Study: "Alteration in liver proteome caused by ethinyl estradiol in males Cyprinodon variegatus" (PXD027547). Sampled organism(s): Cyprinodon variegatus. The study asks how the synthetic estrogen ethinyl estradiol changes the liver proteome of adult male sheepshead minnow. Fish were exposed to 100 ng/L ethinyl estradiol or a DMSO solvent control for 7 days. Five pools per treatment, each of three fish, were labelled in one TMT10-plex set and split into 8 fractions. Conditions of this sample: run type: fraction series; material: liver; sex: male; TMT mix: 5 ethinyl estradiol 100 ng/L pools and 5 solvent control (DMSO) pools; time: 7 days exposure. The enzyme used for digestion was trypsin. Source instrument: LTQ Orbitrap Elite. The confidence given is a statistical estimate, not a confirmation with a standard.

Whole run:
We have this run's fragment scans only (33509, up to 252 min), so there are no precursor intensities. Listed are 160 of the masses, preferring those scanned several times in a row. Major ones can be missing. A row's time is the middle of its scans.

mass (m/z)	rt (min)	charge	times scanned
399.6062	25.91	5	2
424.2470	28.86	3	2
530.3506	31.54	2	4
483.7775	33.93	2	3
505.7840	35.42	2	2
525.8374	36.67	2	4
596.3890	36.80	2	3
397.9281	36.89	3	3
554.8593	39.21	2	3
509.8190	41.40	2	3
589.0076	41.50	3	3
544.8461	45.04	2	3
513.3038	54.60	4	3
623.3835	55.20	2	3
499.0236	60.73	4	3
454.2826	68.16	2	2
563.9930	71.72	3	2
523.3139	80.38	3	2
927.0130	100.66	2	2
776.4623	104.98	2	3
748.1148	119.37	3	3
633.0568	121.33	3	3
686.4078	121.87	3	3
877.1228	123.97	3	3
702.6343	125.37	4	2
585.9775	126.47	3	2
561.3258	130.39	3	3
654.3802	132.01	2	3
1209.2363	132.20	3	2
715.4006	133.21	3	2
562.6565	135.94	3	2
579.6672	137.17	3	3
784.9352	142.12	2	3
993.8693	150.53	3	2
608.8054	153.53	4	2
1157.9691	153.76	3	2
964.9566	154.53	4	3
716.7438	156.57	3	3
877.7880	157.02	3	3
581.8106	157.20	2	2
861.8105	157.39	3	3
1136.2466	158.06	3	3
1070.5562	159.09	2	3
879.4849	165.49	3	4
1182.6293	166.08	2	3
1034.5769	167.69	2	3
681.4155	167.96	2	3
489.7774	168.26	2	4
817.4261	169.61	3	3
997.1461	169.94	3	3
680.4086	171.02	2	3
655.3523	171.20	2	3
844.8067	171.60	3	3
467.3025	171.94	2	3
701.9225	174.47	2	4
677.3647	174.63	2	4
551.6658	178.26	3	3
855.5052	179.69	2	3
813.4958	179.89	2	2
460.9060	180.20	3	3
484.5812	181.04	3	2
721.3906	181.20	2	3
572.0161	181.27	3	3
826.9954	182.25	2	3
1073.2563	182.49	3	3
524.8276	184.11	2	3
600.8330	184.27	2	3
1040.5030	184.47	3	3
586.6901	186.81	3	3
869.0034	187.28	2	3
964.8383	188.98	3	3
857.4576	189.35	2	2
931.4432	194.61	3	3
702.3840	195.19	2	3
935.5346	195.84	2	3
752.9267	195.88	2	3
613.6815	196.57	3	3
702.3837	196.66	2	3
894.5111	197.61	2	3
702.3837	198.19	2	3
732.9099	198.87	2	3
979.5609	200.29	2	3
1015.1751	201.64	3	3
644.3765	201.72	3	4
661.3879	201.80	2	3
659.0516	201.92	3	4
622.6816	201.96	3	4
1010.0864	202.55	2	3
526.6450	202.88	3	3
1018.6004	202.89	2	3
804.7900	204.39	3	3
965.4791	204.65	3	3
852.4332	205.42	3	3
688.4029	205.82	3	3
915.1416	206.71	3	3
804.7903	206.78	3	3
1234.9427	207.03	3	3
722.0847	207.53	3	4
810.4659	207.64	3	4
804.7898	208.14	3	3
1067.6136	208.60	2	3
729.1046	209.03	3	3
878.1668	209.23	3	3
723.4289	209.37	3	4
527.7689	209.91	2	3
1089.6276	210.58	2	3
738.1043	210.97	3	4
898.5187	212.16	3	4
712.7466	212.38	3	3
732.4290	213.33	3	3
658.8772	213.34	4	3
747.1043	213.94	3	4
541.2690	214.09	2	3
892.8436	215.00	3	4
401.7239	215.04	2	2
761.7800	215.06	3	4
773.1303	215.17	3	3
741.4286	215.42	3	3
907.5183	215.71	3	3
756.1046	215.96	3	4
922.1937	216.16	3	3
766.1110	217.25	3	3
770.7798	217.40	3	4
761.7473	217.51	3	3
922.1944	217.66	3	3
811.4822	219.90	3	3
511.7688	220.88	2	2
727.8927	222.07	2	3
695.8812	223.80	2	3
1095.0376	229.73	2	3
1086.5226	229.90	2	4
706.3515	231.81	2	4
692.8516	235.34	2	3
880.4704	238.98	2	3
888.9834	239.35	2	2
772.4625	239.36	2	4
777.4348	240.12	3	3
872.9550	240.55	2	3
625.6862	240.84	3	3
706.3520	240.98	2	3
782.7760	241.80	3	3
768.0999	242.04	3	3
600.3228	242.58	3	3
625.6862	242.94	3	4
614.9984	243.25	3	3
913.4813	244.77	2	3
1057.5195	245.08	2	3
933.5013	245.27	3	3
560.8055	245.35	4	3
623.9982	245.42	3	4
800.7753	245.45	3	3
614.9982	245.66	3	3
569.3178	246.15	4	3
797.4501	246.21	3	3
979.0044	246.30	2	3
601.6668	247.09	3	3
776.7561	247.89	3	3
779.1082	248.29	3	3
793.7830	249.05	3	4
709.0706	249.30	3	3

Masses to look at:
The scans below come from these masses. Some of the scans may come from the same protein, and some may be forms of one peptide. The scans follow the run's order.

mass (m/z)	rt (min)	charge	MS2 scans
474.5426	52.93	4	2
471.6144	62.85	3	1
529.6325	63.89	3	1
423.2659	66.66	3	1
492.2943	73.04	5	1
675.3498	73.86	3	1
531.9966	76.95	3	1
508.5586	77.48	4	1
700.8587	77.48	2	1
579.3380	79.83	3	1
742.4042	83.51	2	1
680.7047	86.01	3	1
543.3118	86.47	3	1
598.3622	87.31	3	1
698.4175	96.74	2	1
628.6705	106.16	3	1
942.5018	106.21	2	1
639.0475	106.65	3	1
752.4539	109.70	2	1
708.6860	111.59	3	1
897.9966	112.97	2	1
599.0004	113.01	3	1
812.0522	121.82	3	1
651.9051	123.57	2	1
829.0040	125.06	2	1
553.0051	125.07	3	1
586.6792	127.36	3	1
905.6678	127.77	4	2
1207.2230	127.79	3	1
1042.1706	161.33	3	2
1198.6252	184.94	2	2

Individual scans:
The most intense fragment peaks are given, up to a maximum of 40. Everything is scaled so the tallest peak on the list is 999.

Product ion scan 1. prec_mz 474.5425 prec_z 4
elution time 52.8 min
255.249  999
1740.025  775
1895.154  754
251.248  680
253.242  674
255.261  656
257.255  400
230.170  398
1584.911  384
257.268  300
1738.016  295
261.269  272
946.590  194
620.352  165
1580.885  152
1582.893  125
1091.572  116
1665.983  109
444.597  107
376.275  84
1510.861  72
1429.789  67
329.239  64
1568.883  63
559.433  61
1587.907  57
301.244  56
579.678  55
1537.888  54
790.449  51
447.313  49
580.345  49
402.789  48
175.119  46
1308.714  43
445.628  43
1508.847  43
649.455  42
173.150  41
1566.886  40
Leading candidate: (tmt)-K(tmt)MEEDK(tmt)AK(tmt) (0.90)
Ion assignments: 376.28: y1 +K(tmt) | 447.31: y2 +A | 402.79: y3²⁺ +K(tmt) | 1308.71: y7 | 1091.57: b5 | 580.35: y6-H2O²⁺ | 559.43: a1 | 1895.15: precursor | 230.17: whole tag

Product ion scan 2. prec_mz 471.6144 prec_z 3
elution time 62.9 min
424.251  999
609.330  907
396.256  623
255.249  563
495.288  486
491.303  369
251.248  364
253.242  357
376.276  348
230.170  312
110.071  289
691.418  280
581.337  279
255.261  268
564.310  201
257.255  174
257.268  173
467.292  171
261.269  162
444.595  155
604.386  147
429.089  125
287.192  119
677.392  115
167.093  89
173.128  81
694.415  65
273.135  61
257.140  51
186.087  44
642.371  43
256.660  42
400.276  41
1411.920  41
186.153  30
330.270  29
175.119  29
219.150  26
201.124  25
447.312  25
Leading candidate: (tmt)-GHANISIDK(tmt) (0.99)
Ion assignments: 376.28: y1 +K(tmt) | 491.30: y2 +D | 604.39: y3 +I | 691.42: y4 +S | 287.19: b1 +(tmt)-G | 424.25: b2 +H | 495.29: b3 +A | 609.33: b4 +N | 396.26: a2 | 467.29: a3 | 581.34: a4 | 173.13: internal IS-CO | 186.09: internal AN | 201.12: internal IS | 110.07: immonium H | 230.17: whole tag

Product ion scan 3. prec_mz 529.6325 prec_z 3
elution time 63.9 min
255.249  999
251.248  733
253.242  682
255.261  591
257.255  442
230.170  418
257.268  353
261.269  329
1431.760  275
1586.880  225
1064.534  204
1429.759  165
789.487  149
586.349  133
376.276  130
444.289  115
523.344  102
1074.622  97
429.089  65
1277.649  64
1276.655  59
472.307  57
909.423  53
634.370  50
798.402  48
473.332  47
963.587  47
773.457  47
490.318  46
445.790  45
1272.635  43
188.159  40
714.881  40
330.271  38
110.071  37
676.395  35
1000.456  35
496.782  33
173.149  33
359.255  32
Leading candidate: (tmt)-K(tmt)SDC(cam)DFK(tmt) (0.90)
Ion assignments: 376.28: y1 +K(tmt) | 523.34: y2 +F | 798.40: y4 +C(cam)D | 1000.46: y6 +SD | 789.49: b3 +(tmt)-K(tmt)SD | 1586.88: precursor | 230.17: whole tag

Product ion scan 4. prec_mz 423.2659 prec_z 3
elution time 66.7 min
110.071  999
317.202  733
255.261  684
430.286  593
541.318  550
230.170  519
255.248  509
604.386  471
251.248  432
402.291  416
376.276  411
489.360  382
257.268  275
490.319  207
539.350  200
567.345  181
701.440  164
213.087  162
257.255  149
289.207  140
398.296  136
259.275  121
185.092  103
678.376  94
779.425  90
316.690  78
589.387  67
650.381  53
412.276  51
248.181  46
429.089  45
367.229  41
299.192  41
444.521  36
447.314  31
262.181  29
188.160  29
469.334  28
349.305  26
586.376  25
Leading candidate: (tmt)-SIHPDLK(tmt) (0.99)
Ion assignments: 376.28: y1 +K(tmt) | 489.36: y2 +L | 604.39: y3 +D | 701.44: y4 +P | 317.20: b1 +(tmt)-S | 430.29: b2 +I | 567.35: b3 +H | 779.43: b5 +PD | 586.38: y3-H2O | 412.28: b2-H2O | 289.21: a1 | 402.29: a2 | 539.35: a3 | 185.09: internal PD-CO | 213.09: internal PD | 110.07: immonium H | 230.17: whole tag

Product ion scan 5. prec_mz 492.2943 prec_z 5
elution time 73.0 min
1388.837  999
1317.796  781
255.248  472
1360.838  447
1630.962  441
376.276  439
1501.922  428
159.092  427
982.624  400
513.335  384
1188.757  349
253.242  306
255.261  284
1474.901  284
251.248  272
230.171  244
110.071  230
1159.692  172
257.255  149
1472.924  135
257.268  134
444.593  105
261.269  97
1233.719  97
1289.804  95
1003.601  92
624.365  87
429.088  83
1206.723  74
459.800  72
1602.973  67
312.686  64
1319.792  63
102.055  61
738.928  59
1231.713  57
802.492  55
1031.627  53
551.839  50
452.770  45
Leading candidate: (tmt)-K(tmt)K(tmt)EDEAIEWQHK(tmt) (0.99)
Ion assignments: 376.28: y1 +K(tmt) | 513.34: y2 +H | 1188.76: b4 | 1317.80: b5 +E | 1388.84: b6 +A | 1501.92: b7 +I | 1630.96: b8 +E | 624.37: y3-NH3 | 312.69: y3-NH3²⁺ | 1289.80: a5 | 1360.84: a6 | 1602.97: a8 | 102.06: immonium E | 110.07: immonium H | 159.09: immonium W | 230.17: whole tag

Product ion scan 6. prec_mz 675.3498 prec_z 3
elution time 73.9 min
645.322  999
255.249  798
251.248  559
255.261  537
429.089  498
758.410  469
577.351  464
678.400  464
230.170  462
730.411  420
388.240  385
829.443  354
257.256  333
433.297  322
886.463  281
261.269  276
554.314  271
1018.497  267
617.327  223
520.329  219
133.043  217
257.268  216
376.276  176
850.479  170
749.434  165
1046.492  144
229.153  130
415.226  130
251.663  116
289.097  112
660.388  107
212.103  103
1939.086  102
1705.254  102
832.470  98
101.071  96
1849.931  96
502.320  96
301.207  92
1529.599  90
Leading candidate: (tmt)-ASPC(cam)LAGC(cam)QTATGSGK(tmt) (0.99)
Ion assignments: 376.28: y1 +K(tmt) | 433.30: y2 +G | 520.33: y3 +S | 577.35: y4 +G | 678.40: y5 +T | 749.43: y6 +A | 850.48: y7 +T | 301.21: b1 +(tmt)-A | 388.24: b2 +S | 645.32: b4 +PC(cam) | 758.41: b5 +L | 829.44: b6 +A | 886.46: b7 +G | 1046.49: b8 +C(cam) | 502.32: y3-H2O | 251.66: y3-H2O²⁺ | 660.39: y5-H2O | 832.47: y7-H2O | 617.33: a4 | 730.41: a5 | 1018.50: a8 | 289.10: internal C(cam)Q | 101.07: immonium Q | 133.04: immonium C(cam) | 230.17: whole tag

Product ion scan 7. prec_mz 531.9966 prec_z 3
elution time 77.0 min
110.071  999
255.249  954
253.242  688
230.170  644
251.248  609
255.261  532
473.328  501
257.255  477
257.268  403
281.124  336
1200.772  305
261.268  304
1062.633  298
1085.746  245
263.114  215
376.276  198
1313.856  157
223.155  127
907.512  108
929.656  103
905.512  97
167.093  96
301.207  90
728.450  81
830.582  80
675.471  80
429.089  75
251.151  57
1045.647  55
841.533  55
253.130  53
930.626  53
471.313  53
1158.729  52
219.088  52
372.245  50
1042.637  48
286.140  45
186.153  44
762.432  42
Leading candidate: (ac)-THLDGVVK(tmt)PK(tmt) (0.99)
Ion assignments: 376.28: y1 +K(tmt) | 473.33: y2 +P | 830.58: y3 +K(tmt) | 929.66: y4 +V | 1085.75: y6 +GV | 1200.77: y7 +D | 1313.86: y8 +L | 281.12: b2 +(ac)-TH | 263.11: b2-H2O | 253.13: a2 | 286.14: internal LDG | 110.07: immonium H | 230.17: whole tag

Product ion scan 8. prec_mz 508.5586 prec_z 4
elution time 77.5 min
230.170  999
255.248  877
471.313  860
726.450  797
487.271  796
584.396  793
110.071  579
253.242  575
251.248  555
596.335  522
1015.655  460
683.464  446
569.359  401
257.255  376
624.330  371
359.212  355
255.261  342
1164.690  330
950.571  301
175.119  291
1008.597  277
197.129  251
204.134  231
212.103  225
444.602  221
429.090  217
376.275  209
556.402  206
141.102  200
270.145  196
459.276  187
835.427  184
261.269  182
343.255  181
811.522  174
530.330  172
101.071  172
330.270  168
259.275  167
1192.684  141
Leading candidate: (tmt)-EQHPNK(tmt)IPVIIER (0.99)
Ion assignments: 175.12: y1 +R | 530.33: y4 +IIE | 726.45: y6 +PV | 359.21: b1 +(tmt)-E | 487.27: b2 +Q | 624.33: b3 +H | 835.43: b5 +PN | 1192.68: b6 +K(tmt) | 459.28: a2 | 596.34: a3 | 1164.69: a6 | 569.36: internal PNK(tmt) | 101.07: immonium Q | 110.07: immonium H | 230.17: whole tag

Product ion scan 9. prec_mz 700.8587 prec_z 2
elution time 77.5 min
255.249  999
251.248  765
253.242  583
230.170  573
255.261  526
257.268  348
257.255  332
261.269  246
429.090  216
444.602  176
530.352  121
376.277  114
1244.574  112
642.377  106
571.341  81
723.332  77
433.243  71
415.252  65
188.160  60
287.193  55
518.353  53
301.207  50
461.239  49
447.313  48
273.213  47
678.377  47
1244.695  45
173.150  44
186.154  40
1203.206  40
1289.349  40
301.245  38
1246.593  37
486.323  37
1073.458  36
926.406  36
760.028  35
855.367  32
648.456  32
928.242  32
Leading candidate: (tmt)-AC(cam)FDC(cam)AAK(tmt) (0.90)
Ion assignments: 376.28: y1 +K(tmt) | 447.31: y2 +A | 518.35: y3 +A | 678.38: y4 +C(cam) | 301.21: b1 +(tmt)-A | 461.24: b2 +C(cam) | 723.33: b4 +FD | 273.21: a1 | 433.24: a2 | 230.17: whole tag

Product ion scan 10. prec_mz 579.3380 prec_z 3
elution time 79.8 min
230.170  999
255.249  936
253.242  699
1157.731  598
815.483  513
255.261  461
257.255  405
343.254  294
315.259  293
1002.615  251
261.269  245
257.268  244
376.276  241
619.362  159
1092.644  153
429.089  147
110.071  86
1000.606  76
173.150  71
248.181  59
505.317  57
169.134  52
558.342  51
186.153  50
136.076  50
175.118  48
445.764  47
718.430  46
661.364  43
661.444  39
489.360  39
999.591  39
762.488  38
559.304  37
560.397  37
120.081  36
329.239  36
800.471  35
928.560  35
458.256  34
Leading candidate: (tmt)-GGNTSQTVTTALK(tmt) (0.90)
Ion assignments: 376.28: y1 +K(tmt) | 489.36: y2 +L | 560.40: y3 +A | 661.44: y4 +T | 762.49: y5 +T | 458.26: b3 +(tmt)-GGN | 559.30: b4 +T | 230.17: whole tag

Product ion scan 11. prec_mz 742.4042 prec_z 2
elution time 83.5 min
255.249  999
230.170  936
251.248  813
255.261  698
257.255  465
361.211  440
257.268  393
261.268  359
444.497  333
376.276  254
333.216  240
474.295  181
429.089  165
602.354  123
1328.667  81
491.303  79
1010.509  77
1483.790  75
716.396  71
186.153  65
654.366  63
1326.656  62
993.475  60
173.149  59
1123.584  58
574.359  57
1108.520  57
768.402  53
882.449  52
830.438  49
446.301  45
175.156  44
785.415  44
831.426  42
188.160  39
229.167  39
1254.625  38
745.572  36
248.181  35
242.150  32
Leading candidate: (tmt)-MLQNNYDK(tmt) (0.99)
Ion assignments: 376.28: y1 +K(tmt) | 491.30: y2 +D | 654.37: y3 +Y | 768.40: y4 +N | 882.45: y5 +N | 1010.51: y6 +Q | 1123.58: y7 +L | 361.21: b1 +(tmt)-M | 474.30: b2 +L | 602.35: b3 +Q | 716.40: b4 +N | 830.44: b5 +N | 1108.52: b7 +YD | 993.48: y6-NH3 | 333.22: a1 | 446.30: a2 | 574.36: a3 | 1483.79: precursor | 230.17: whole tag

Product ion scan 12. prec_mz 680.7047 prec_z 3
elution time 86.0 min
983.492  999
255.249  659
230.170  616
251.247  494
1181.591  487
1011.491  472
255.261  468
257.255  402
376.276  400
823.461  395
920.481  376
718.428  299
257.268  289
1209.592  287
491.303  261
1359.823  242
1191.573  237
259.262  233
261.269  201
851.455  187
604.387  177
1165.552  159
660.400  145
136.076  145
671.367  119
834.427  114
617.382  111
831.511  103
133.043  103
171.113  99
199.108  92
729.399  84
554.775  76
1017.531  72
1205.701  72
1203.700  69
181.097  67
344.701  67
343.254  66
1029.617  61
Leading candidate: (tmt)-RNTSYC(cam)PTINLDK(tmt) (0.99)
Ion assignments: 376.28: y1 +K(tmt) | 491.30: y2 +D | 604.39: y3 +L | 718.43: y4 +N | 831.51: y5 +I | 1029.62: y7 +PT | 344.70: b4²⁺ | 851.46: b5 +Y | 1011.49: b6 +C(cam) | 554.78: b7²⁺ +P | 1209.59: b8 +T | 671.37: b4-NH3 | 834.43: b5-NH3 | 1191.57: b8-H2O | 823.46: a5 | 983.49: a6 | 1181.59: a8 | 133.04: immonium C(cam) | 136.08: immonium Y | 230.17: whole tag

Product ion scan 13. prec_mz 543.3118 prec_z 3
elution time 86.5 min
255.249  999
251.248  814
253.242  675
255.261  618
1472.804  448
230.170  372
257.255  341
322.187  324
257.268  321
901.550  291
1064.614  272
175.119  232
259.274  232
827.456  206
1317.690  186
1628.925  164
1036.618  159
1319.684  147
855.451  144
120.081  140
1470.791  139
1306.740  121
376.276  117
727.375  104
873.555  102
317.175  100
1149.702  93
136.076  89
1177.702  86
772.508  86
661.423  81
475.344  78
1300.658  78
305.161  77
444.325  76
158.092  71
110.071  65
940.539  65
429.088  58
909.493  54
Leading candidate: (tmt)-ANK(tmt)EYLEFR (0.99)
Ion assignments: 175.12: y1 +R | 322.19: y2 +F | 727.38: y5 +YLE | 772.51: b3 +(tmt)-ANK(tmt) | 901.55: b4 +E | 1064.61: b5 +Y | 1177.70: b6 +L | 1306.74: b7 +E | 158.09: y1-NH3 | 305.16: y2-NH3 | 873.56: a4 | 1036.62: a5 | 1149.70: a6 | 120.08: immonium F | 136.08: immonium Y | 230.17: whole tag

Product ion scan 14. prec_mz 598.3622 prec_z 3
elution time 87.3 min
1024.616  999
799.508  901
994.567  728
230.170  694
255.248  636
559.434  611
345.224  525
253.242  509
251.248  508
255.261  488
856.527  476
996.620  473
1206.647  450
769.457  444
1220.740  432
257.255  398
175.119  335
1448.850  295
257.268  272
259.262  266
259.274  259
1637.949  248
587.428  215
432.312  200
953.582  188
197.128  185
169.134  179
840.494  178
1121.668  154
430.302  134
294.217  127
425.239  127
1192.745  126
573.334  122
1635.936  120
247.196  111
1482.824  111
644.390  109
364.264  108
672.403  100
Leading candidate: (tmt)-K(tmt)PDGPAPVIDAVR (0.99)
Ion assignments: 175.12: y1 +R | 345.22: y3 +AV | 573.33: y5 +ID | 672.40: y6 +V | 769.46: y7 +P | 840.49: y8 +A | 994.57: y10 +GP | 1206.65: y12 +PD | 587.43: b1 +(tmt)-K(tmt) | 294.22: b1²⁺ | 799.51: b3 +PD | 856.53: b4 +G | 953.58: b5 +P | 1024.62: b6 +A | 1121.67: b7 +P | 1220.74: b8 +V | 1448.85: b10 +ID | 559.43: a1 | 996.62: a6 | 1192.75: a8 | 169.13: internal PV-CO | 197.13: internal PV | 425.24: internal PVID | 230.17: whole tag

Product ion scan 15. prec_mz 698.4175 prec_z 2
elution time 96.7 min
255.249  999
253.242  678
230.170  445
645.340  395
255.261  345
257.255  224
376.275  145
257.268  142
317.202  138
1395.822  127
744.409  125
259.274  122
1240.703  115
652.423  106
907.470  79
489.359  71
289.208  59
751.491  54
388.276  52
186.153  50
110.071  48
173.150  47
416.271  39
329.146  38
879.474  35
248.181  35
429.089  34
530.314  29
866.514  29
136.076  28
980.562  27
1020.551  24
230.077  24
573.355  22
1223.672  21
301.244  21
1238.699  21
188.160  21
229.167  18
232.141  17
Leading candidate: (tmt)-SVNDVYLK(tmt) (0.99)
Ion assignments: 376.28: y1 +K(tmt) | 489.36: y2 +L | 652.42: y3 +Y | 751.49: y4 +V | 866.51: y5 +D | 980.56: y6 +N | 317.20: b1 +(tmt)-S | 416.27: b2 +V | 530.31: b3 +N | 645.34: b4 +D | 744.41: b5 +V | 907.47: b6 +Y | 1020.55: b7 +L | 289.21: a1 | 388.28: a2 | 879.47: a6 | 1395.82: precursor | 329.15: internal VND | 136.08: immonium Y | 230.17: whole tag

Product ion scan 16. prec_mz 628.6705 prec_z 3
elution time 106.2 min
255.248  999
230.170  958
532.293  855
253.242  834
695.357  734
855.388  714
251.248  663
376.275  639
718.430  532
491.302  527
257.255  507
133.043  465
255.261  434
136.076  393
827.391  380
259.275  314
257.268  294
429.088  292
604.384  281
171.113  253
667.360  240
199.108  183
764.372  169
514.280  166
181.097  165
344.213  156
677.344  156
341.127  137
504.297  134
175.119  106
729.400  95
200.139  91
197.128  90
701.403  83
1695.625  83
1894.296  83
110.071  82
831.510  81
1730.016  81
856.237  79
Against scan 12, the neutral mass is about 156.10 Da lighter. The peaks in common include scan 12's y1, y2, y3, y4 and y5. Moved by the same mass: scan 12's b5 to 695.36 (b4 here), b6 to 855.39 (b5 here).
Leading candidate: (tmt)-NTSYC(cam)PTINLDK(tmt) (0.99)
Ion assignments: 376.28: y1 +K(tmt) | 491.30: y2 +D | 604.38: y3 +L | 718.43: y4 +N | 831.51: y5 +I | 344.21: b1 +(tmt)-N | 532.29: b3 +TS | 695.36: b4 +Y | 855.39: b5 +C(cam) | 701.40: y4-NH3 | 514.28: b3-H2O | 677.34: b4-H2O | 504.30: a3 | 667.36: a4 | 827.39: a5 | 171.11: internal PT-CO | 181.10: internal PT-H2O | 199.11: internal PT | 133.04: immonium C(cam) | 136.08: immonium Y | 230.17: whole tag

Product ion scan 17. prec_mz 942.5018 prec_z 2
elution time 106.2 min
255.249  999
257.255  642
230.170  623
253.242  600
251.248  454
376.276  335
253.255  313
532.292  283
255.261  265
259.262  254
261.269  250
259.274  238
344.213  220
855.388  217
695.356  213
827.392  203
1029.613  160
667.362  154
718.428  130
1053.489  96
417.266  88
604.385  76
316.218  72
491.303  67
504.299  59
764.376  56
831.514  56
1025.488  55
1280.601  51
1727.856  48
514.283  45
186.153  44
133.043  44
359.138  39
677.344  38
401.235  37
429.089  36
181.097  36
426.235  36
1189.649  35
The same neutral mass as scan 16, in a different charge state and at about the same time. Recurring here: scan 16's b3, b4, b5, y1, y2, y3, y4 and y5.
Leading candidate: (tmt)-NTSYC(cam)PTINLDK(tmt) (0.99)
Ion assignments: 376.28: y1 +K(tmt) | 491.30: y2 +D | 604.39: y3 +L | 718.43: y4 +N | 831.51: y5 +I | 1029.61: y7 +PT | 1189.65: y8 +C(cam) | 344.21: b1 +(tmt)-N | 532.29: b3 +TS | 695.36: b4 +Y | 855.39: b5 +C(cam) | 1053.49: b7 +PT | 514.28: b3-H2O | 677.34: b4-H2O | 316.22: a1 | 417.27: a2 | 504.30: a3 | 667.36: a4 | 827.39: a5 | 1025.49: a7 | 359.14: internal C(cam)PT | 426.24: internal PTIN | 133.04: immonium C(cam) | 230.17: whole tag

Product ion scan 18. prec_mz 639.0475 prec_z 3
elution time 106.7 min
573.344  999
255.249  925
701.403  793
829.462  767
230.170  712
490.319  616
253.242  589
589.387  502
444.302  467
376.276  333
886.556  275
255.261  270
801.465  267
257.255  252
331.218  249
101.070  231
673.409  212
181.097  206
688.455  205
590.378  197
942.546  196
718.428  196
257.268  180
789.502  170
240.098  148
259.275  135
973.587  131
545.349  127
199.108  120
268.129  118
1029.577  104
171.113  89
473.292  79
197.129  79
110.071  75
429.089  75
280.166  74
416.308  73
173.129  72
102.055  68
Leading candidate: (tmt)-TLEQQISPTVVNK(tmt) (0.99)
Ion assignments: 376.28: y1 +K(tmt) | 490.32: y2 +N | 589.39: y3 +V | 688.46: y4 +V | 789.50: y5 +T | 886.56: y6 +P | 973.59: y7 +S | 331.22: b1 +(tmt)-T | 444.30: b2 +L | 573.34: b3 +E | 701.40: b4 +Q | 829.46: b5 +Q | 942.55: b6 +I | 1029.58: b7 +S | 473.29: y2-NH3 | 416.31: a2 | 545.35: a3 | 673.41: a4 | 801.47: a5 | 171.11: internal PT-CO | 181.10: internal PT-H2O | 199.11: internal PT | 101.07: immonium Q | 102.06: immonium E | 230.17: whole tag

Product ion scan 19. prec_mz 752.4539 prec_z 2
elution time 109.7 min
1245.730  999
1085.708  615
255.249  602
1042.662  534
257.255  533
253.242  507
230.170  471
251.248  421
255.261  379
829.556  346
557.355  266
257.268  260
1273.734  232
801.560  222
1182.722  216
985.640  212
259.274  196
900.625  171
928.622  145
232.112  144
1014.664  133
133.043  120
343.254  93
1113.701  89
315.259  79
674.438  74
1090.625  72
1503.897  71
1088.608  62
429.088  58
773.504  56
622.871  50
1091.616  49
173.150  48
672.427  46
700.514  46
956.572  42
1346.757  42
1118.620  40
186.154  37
Leading candidate: (tmt)-IK(tmt)EVGGAC(cam)VL (0.99)
Ion assignments: 343.25: b1 +(tmt)-I | 700.51: b2 +K(tmt) | 829.56: b3 +E | 928.62: b4 +V | 985.64: b5 +G | 1042.66: b6 +G | 1113.70: b7 +A | 557.36: b7²⁺ | 1273.73: b8 +C(cam) | 315.26: a1 | 801.56: a3 | 900.63: a4 | 1014.66: a6 | 1085.71: a7 | 1245.73: a8 | 1503.90: precursor | 133.04: immonium C(cam) | 230.17: whole tag

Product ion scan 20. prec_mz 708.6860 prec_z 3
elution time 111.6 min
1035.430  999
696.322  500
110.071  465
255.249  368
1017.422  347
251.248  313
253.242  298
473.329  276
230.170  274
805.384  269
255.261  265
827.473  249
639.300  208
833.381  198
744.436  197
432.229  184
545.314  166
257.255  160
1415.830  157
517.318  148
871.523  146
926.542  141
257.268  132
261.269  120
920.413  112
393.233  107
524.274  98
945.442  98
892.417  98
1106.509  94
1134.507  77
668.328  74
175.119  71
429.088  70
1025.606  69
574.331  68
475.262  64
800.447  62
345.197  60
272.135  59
Leading candidate: no peptide assigned

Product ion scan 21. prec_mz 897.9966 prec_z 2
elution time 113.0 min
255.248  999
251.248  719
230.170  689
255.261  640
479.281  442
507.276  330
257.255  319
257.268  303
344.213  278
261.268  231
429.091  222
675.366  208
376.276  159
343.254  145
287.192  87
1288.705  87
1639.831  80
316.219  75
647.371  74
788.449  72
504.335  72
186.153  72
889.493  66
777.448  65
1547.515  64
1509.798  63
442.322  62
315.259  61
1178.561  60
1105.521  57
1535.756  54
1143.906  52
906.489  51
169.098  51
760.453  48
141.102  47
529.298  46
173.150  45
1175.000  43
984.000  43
Leading candidate: (tmt)-GGYPALTEC(cam)LQK(tmt) (0.99)
Ion assignments: 376.28: y1 +K(tmt) | 504.34: y2 +Q | 777.45: y4 +C(cam)L | 906.49: y5 +E | 1288.71: y9 | 287.19: b1 +(tmt)-G | 344.21: b2 +G | 507.28: b3 +Y | 675.37: b5 +PA | 788.45: b6 +L | 889.49: b7 +T | 1178.56: b9 +EC(cam) | 316.22: a2 | 479.28: a3 | 647.37: a5 | 760.45: a6 | 230.17: whole tag

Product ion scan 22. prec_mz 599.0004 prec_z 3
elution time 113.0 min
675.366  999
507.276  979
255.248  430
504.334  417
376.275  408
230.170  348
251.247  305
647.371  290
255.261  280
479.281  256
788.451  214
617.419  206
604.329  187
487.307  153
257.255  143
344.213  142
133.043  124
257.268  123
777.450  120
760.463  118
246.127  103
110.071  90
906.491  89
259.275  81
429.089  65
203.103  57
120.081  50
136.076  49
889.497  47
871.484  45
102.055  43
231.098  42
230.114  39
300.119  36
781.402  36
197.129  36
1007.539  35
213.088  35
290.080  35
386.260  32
Same neutral mass as scan 21, at another charge and at about the same time. Shared peaks include that scan's b3, b5, b6, b7, y1, y2, y4 and y5.
Leading candidate: (tmt)-GGYPALTEC(cam)LQK(tmt) (0.99)
Ion assignments: 376.28: y1 +K(tmt) | 504.33: y2 +Q | 617.42: y3 +L | 777.45: y4 +C(cam) | 906.49: y5 +E | 1007.54: y6 +T | 344.21: b2 +(tmt)-GG | 507.28: b3 +Y | 604.33: b4 +P | 675.37: b5 +A | 788.45: b6 +L | 889.50: b7 +T | 487.31: y2-NH3 | 871.48: b7-H2O | 479.28: a3 | 647.37: a5 | 203.10: internal TE-CO | 213.09: internal TE-H2O | 231.10: internal TE | 290.08: internal EC(cam) | 102.06: immonium E | 133.04: immonium C(cam) | 136.08: immonium Y | 230.17: whole tag

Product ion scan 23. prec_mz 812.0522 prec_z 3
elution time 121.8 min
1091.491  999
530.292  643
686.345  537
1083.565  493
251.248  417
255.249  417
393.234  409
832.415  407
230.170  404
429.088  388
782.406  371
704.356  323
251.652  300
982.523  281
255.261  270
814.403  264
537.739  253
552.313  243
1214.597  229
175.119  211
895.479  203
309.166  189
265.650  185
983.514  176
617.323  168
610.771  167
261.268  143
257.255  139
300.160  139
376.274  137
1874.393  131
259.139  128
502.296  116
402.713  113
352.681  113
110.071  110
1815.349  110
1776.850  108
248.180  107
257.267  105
Leading candidate: (tmt)-YHSSQSGDEMTSLTEYLTR (0.99)
Ion assignments: 175.12: y1 +R | 552.31: y4 +YLT | 782.41: y6 +TE | 895.48: y7 +L | 982.52: y8 +S | 1083.57: y9 +T | 1214.60: y10 +M | 393.23: b1 +(tmt)-Y | 530.29: b2 +H | 265.65: b2²⁺ | 617.32: b3 +S | 309.17: b3²⁺ | 704.36: b4 +S | 352.68: b4²⁺ | 832.42: b5 +Q | 1091.49: b8 +SGD | 610.77: b9²⁺ +E | 259.14: y2-NH3 | 300.16: b3-H2O²⁺ | 686.35: b4-H2O | 814.40: b5-H2O | 537.74: b8-NH3²⁺ | 502.30: a2 | 110.07: immonium H | 230.17: whole tag

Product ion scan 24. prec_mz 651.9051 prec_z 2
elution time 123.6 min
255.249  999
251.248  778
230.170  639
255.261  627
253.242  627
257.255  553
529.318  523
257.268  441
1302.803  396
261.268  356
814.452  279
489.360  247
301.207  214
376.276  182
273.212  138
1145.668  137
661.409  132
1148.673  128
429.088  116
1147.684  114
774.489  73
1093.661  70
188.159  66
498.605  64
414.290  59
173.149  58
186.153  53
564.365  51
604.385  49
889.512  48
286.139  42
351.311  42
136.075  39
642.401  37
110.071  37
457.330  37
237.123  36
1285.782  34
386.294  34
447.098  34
Leading candidate: (tmt)-ALDIGDLK(tmt) (0.99)
Ion assignments: 376.28: y1 +K(tmt) | 489.36: y2 +L | 604.39: y3 +D | 661.41: y4 +G | 774.49: y5 +I | 889.51: y6 +D | 301.21: b1 +(tmt)-A | 414.29: b2 +L | 529.32: b3 +D | 642.40: b4 +I | 814.45: b6 +GD | 273.21: a1 | 386.29: a2 | 1302.80: precursor | 286.14: internal DIG | 230.17: whole tag

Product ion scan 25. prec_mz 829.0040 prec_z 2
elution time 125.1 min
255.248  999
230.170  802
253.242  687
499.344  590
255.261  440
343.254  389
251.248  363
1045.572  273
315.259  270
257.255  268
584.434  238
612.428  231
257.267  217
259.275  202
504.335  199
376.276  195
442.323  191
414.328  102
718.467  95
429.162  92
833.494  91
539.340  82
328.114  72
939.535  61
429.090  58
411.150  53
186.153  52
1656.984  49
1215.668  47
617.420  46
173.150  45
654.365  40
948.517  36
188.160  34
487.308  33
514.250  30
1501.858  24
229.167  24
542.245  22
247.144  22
Leading candidate: (tmt)-LVGIPDDTIQK(tmt) (0.99)
Ion assignments: 376.28: y1 +K(tmt) | 504.34: y2 +Q | 617.42: y3 +I | 718.47: y4 +T | 833.49: y5 +D | 948.52: y6 +D | 1045.57: y7 +P | 1215.67: y9 +GI | 343.25: b1 +(tmt)-L | 442.32: b2 +V | 499.34: b3 +G | 612.43: b4 +I | 939.54: b7 +PDD | 487.31: y2-NH3 | 315.26: a1 | 414.33: a2 | 584.43: a4 | 1656.98: precursor | 328.11: internal PDD | 429.16: internal PDDT | 542.25: internal PDDTI | 230.17: whole tag

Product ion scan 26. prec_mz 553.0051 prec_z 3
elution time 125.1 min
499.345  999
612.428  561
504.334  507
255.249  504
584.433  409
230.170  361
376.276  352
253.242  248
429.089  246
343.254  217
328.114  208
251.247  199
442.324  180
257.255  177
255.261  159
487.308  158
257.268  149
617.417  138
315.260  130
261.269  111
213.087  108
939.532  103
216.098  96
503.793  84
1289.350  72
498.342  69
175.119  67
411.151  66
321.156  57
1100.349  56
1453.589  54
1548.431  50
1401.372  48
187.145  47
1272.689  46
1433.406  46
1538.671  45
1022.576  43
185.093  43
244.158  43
Same neutral mass as scan 25, at another charge and at about the same time. Shared peaks include scan 25's b1, b2, b3, b4, b7, y1, y2 and y3.
Leading candidate: (tmt)-LVGIPDDTIQK(tmt) (0.99)
Ion assignments: 376.28: y1 +K(tmt) | 504.33: y2 +Q | 617.42: y3 +I | 343.25: b1 +(tmt)-L | 442.32: b2 +V | 499.35: b3 +G | 612.43: b4 +I | 939.53: b7 +PDD | 487.31: y2-NH3 | 244.16: y2-NH3²⁺ | 1022.58: b8-H2O | 315.26: a1 | 584.43: a4 | 185.09: internal PD-CO | 213.09: internal PD | 328.11: internal PDD | 230.17: whole tag

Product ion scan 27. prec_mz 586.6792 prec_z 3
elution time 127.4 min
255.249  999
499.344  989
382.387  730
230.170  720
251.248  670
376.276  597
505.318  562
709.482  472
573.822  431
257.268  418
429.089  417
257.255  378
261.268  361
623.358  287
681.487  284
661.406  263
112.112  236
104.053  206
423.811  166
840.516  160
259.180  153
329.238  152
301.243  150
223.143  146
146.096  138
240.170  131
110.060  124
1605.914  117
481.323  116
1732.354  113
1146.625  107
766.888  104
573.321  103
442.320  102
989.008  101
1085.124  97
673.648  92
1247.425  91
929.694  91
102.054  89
Leading candidate: (tmt)-VLGPIMEQGVEK(tmt) (0.99)
Ion assignments: 376.28: y1 +K(tmt) | 505.32: y2 +E | 661.41: y4 +GV | 329.24: b1 +(tmt)-V | 442.32: b2 +L | 499.34: b3 +G | 709.48: b5 +PI | 840.52: b6 +M | 301.24: a1 | 681.49: a5 | 102.05: immonium E | 104.05: immonium M | 230.17: whole tag

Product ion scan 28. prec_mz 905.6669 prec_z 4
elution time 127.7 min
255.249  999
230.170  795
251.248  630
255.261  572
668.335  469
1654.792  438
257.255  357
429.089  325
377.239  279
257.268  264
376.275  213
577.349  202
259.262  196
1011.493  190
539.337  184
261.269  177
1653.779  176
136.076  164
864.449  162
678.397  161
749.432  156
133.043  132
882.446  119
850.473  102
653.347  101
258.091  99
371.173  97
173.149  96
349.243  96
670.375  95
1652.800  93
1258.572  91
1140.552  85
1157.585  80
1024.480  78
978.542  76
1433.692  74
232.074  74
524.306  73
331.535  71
Relative to scan 6, the neutral mass is about 1595.61 Da heavier. Shared peaks include that scan's y1, y4, y5, y6 and y7.
Leading candidate: (tmt)-HWDPVC(cam)AYN(deam)GMTYASPC(cam)LAGC(cam)QTATGSGK(tmt) (0.90)
Ion assignments: 376.28: y1 +K(tmt) | 577.35: y4 +GSG | 678.40: y5 +T | 749.43: y6 +A | 850.47: y7 +T | 978.54: y8 +Q | 668.34: b3 +(tmt)-HWD | 864.45: b5 +PV | 1024.48: b6 +C(cam) | 1258.57: b8 +AY | 371.17: internal PC(cam)L | 133.04: immonium C(cam) | 136.08: immonium Y | 230.17: whole tag

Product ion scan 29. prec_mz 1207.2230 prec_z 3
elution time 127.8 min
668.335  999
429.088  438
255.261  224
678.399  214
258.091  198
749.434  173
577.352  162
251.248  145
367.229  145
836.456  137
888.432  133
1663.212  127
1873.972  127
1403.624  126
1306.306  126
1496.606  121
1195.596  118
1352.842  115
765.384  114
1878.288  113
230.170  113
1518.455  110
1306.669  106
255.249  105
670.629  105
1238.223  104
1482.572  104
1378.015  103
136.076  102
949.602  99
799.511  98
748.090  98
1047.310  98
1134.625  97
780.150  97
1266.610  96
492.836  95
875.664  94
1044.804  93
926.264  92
Same neutral mass as scan 28, at another charge and at about the same time. Recurring here: scan 28's b3, y4, y5 and y6.
Leading candidate: (tmt)-HWDPVC(cam)AYN(deam)GMTYASPC(cam)LAGC(cam)QTATGSGK(tmt) (0.90)
Ion assignments: 577.35: y4 | 678.40: y5 +T | 749.43: y6 +A | 1195.60: y10 | 367.23: b1 +(tmt)-H | 668.34: b3 +WD | 765.38: b4 +P | 136.08: immonium Y | 230.17: whole tag

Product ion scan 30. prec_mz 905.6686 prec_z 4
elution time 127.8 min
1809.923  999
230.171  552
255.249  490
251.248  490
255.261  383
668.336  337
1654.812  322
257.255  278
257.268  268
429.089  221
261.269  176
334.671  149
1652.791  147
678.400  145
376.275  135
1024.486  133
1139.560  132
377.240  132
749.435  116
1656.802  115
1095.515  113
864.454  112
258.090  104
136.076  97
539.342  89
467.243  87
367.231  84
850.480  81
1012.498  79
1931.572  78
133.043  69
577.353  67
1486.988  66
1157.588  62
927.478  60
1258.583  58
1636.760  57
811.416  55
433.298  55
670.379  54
Same neutral mass as scan 29, in a different charge state and at about the same time. Recurring here: that scan's b1, b3, y4, y5 and y6.
Leading candidate: (tmt)-HWDPVC(cam)AYN(deam)GMTYASPC(cam)LAGC(cam)QTATGSGK(tmt) (0.75) / (tmt)-HWDPVC(cam)AYNGMTYASPC(cam)LAGC(cam)Q(deam)TATGSGK(tmt) (0.15)
Ion assignments, taking the likeliest candidate: 376.28: y1 +K(tmt) | 433.30: y2 +G | 577.35: y4 +GS | 678.40: y5 +T | 749.44: y6 +A | 850.48: y7 +T | 367.23: b1 +(tmt)-H | 668.34: b3 +WD | 334.67: b3²⁺ | 864.45: b5 +PV | 1024.49: b6 +C(cam) | 1095.52: b7 +A | 1258.58: b8 +Y | 133.04: immonium C(cam) | 136.08: immonium Y | 230.17: whole tag

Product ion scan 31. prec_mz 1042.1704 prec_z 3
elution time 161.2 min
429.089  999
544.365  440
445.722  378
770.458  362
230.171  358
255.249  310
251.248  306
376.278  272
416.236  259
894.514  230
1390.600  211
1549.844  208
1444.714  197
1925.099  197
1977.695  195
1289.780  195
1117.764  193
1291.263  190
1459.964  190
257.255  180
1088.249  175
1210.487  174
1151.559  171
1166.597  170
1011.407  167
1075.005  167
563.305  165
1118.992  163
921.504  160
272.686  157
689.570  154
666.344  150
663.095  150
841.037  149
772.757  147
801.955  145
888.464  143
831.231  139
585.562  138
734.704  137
Leading candidate: (tmt)-VLYC(cam)GVC(cam)SLPTEYC(cam)EYMPEPAK(tmt) (0.60)
Ion assignments: 376.28: y1 +K(tmt) | 544.37: y3 +PA | 272.69: y3²⁺ | 770.46: y5 +PE | 921.50: b6 | 230.17: whole tag

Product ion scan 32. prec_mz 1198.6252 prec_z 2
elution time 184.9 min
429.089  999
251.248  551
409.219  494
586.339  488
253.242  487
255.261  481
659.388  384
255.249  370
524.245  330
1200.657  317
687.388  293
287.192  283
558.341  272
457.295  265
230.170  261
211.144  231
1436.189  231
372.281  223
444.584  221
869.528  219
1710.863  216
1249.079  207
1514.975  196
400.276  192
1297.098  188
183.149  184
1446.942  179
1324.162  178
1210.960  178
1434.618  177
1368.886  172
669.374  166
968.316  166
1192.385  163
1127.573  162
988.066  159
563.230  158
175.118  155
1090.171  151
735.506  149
Leading candidate: (tmt)-GIGETPIMPLGVSYLDDFSR (0.90)
Ion assignments: 175.12: y1 +R | 409.22: y3 +FS | 524.25: y4 +D | 287.19: b1 +(tmt)-G | 400.28: b2 +I | 457.30: b3 +G | 586.34: b4 +E | 687.39: b5 +T | 669.37: b5-H2O | 372.28: a2 | 558.34: a4 | 659.39: a5 | 230.17: whole tag

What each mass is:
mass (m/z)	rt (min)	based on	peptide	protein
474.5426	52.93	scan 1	(tmt)-K(tmt)MEEDK(tmt)AK(tmt)	Heat shock protein 90, alpha (cytosolic), class B member 1 (A0A3Q2DPU2)
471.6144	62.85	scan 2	(tmt)-GHANISIDK(tmt)	Solute carrier organic anion transporter family member (A0A3Q2DKZ7)
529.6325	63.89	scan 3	(tmt)-K(tmt)SDC(cam)DFK(tmt)	Solute carrier organic anion transporter family member (A0A3Q2DKZ7)
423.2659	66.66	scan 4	(tmt)-SIHPDLK(tmt)	Solute carrier organic anion transporter family member (A0A3Q2DKZ7)
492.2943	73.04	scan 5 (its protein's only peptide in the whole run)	(tmt)-K(tmt)K(tmt)EDEAIEWQHK(tmt)	RDX (rests on one peptide)
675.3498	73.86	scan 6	(tmt)-ASPC(cam)LAGC(cam)QTATGSGK(tmt)	Solute carrier organic anion transporter family member (A0A3Q2DKZ7)
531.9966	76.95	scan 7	(ac)-THLDGVVK(tmt)PK(tmt)	Ribosome production factor 2 homolog (A0A3Q2FBZ7)
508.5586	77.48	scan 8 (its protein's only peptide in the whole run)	(tmt)-EQHPNK(tmt)IPVIIER	Microtubule-associated protein 1 light chain 3 alpha (A0A3Q2D311) (rests on one peptide)
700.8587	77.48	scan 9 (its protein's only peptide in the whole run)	(tmt)-AC(cam)FDC(cam)AAK(tmt)	ADP-ribosylation factor GTPase-activating protein 2 (A0A3Q2CZ88) (rests on one peptide)
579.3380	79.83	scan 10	(tmt)-GGNTSQTVTTALK(tmt)	Ribosome production factor 2 homolog (A0A3Q2FBZ7)
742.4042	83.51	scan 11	(tmt)-MLQNNYDK(tmt)	thiopurine S-methyltransferase (A0A3Q2FJ47)
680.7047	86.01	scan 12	(tmt)-RNTSYC(cam)PTINLDK(tmt)	Large ribosomal subunit protein uL15 (A0A3Q2D335)
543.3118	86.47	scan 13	(tmt)-ANK(tmt)EYLEFR	Nipsnap homolog 1 (C. elegans) (A0A3Q2EI40)
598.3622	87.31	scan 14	(tmt)-K(tmt)PDGPAPVIDAVR	Large ribosomal subunit protein uL15 (A0A3Q2D335)
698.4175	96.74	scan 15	(tmt)-SVNDVYLK(tmt)	Serpin peptidase inhibitor, clade D (heparin cofactor), member 1 (A0A3Q2EFC6)
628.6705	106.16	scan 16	(tmt)-NTSYC(cam)PTINLDK(tmt)	Large ribosomal subunit protein uL15 (A0A3Q2D335)
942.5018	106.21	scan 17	(tmt)-NTSYC(cam)PTINLDK(tmt)	Large ribosomal subunit protein uL15 (A0A3Q2D335)
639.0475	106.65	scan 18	(tmt)-TLEQQISPTVVNK(tmt)	Serpin peptidase inhibitor, clade D (heparin cofactor), member 1 (A0A3Q2EFC6)
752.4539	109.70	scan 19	(tmt)-IK(tmt)EVGGAC(cam)VL	Large ribosomal subunit protein uL15 (A0A3Q2D335)
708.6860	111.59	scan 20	no label	-
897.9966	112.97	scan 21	(tmt)-GGYPALTEC(cam)LQK(tmt)	Nipsnap homolog 1 (C. elegans) (A0A3Q2EI40)
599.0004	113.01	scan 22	(tmt)-GGYPALTEC(cam)LQK(tmt)	Nipsnap homolog 1 (C. elegans) (A0A3Q2EI40)
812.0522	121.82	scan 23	(tmt)-YHSSQSGDEMTSLTEYLTR	Heat shock protein 90, alpha (cytosolic), class B member 1 (A0A3Q2DPU2)
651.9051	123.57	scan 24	(tmt)-ALDIGDLK(tmt)	Transmembrane protein 214 (A0A3Q2DH80)
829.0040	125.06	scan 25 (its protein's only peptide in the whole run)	(tmt)-LVGIPDDTIQK(tmt)	Fatty acid-binding protein, liver-type (A0A3Q2FKM0) (rests on one peptide)
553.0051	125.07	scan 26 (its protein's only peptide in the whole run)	(tmt)-LVGIPDDTIQK(tmt)	Fatty acid-binding protein, liver-type (A0A3Q2FKM0) (rests on one peptide)
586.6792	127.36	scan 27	(tmt)-VLGPIMEQGVEK(tmt)	Transmembrane protein 214 (A0A3Q2DH80)
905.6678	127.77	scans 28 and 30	(tmt)-HWDPVC(cam)AYN(deam)GMTYASPC(cam)LAGC(cam)QTATGSGK(tmt)	Solute carrier organic anion transporter family member (A0A3Q2DKZ7)
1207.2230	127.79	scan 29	(tmt)-HWDPVC(cam)AYN(deam)GMTYASPC(cam)LAGC(cam)QTATGSGK(tmt)	Solute carrier organic anion transporter family member (A0A3Q2DKZ7)
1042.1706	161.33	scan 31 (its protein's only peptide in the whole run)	(tmt)-VLYC(cam)GVC(cam)SLPTEYC(cam)EYMPEPAK(tmt) (uncertain)	Density-regulated protein (A0A3Q2CJA7), if the peptide is right (rests on one peptide)
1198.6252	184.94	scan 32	(tmt)-GIGETPIMPLGVSYLDDFSR	Solute carrier organic anion transporter family member (A0A3Q2DKZ7)

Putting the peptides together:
- Scans 1 and 23: 2 peptides of Heat shock protein 90, alpha (cytosolic), class B member 1 (A0A3Q2DPU2). These scans cover residues 456-474 and 551-558 of its 724 residues.
- Scans 2, 3, 4, 6, 28, 29, 30 and 32: 6 peptides of Solute carrier organic anion transporter family member (A0A3Q2DKZ7). These scans cover residues 172-191, 465-493, 523-529, 558-564 and 669-677 of its 688 residues.
- Scans 7 and 10: 2 peptides of Ribosome production factor 2 homolog (A0A3Q2FBZ7). These scans cover residues 2-11 and 38-50 of its 305 residues.
- Scans 12, 14, 16, 17 and 19: 4 peptides of Large ribosomal subunit protein uL15 (A0A3Q2D335). These scans cover residues 65-77, 93-105 and 137-146 of its 148 residues.
- Scans 13, 21 and 22: 2 peptides of Nipsnap homolog 1 (C. elegans) (A0A3Q2EI40). These scans cover residues 108-119 and 122-130 of its 262 residues.
- Scans 15 and 18: 2 peptides of Serpin peptidase inhibitor, clade D (heparin cofactor), member 1 (A0A3Q2EFC6). These scans cover residues 226-233 and 374-386 of its 505 residues.
- Scans 24 and 27: 2 peptides of Transmembrane protein 214 (A0A3Q2DH80). These scans cover residues 107-114 and 545-556 of its 678 residues.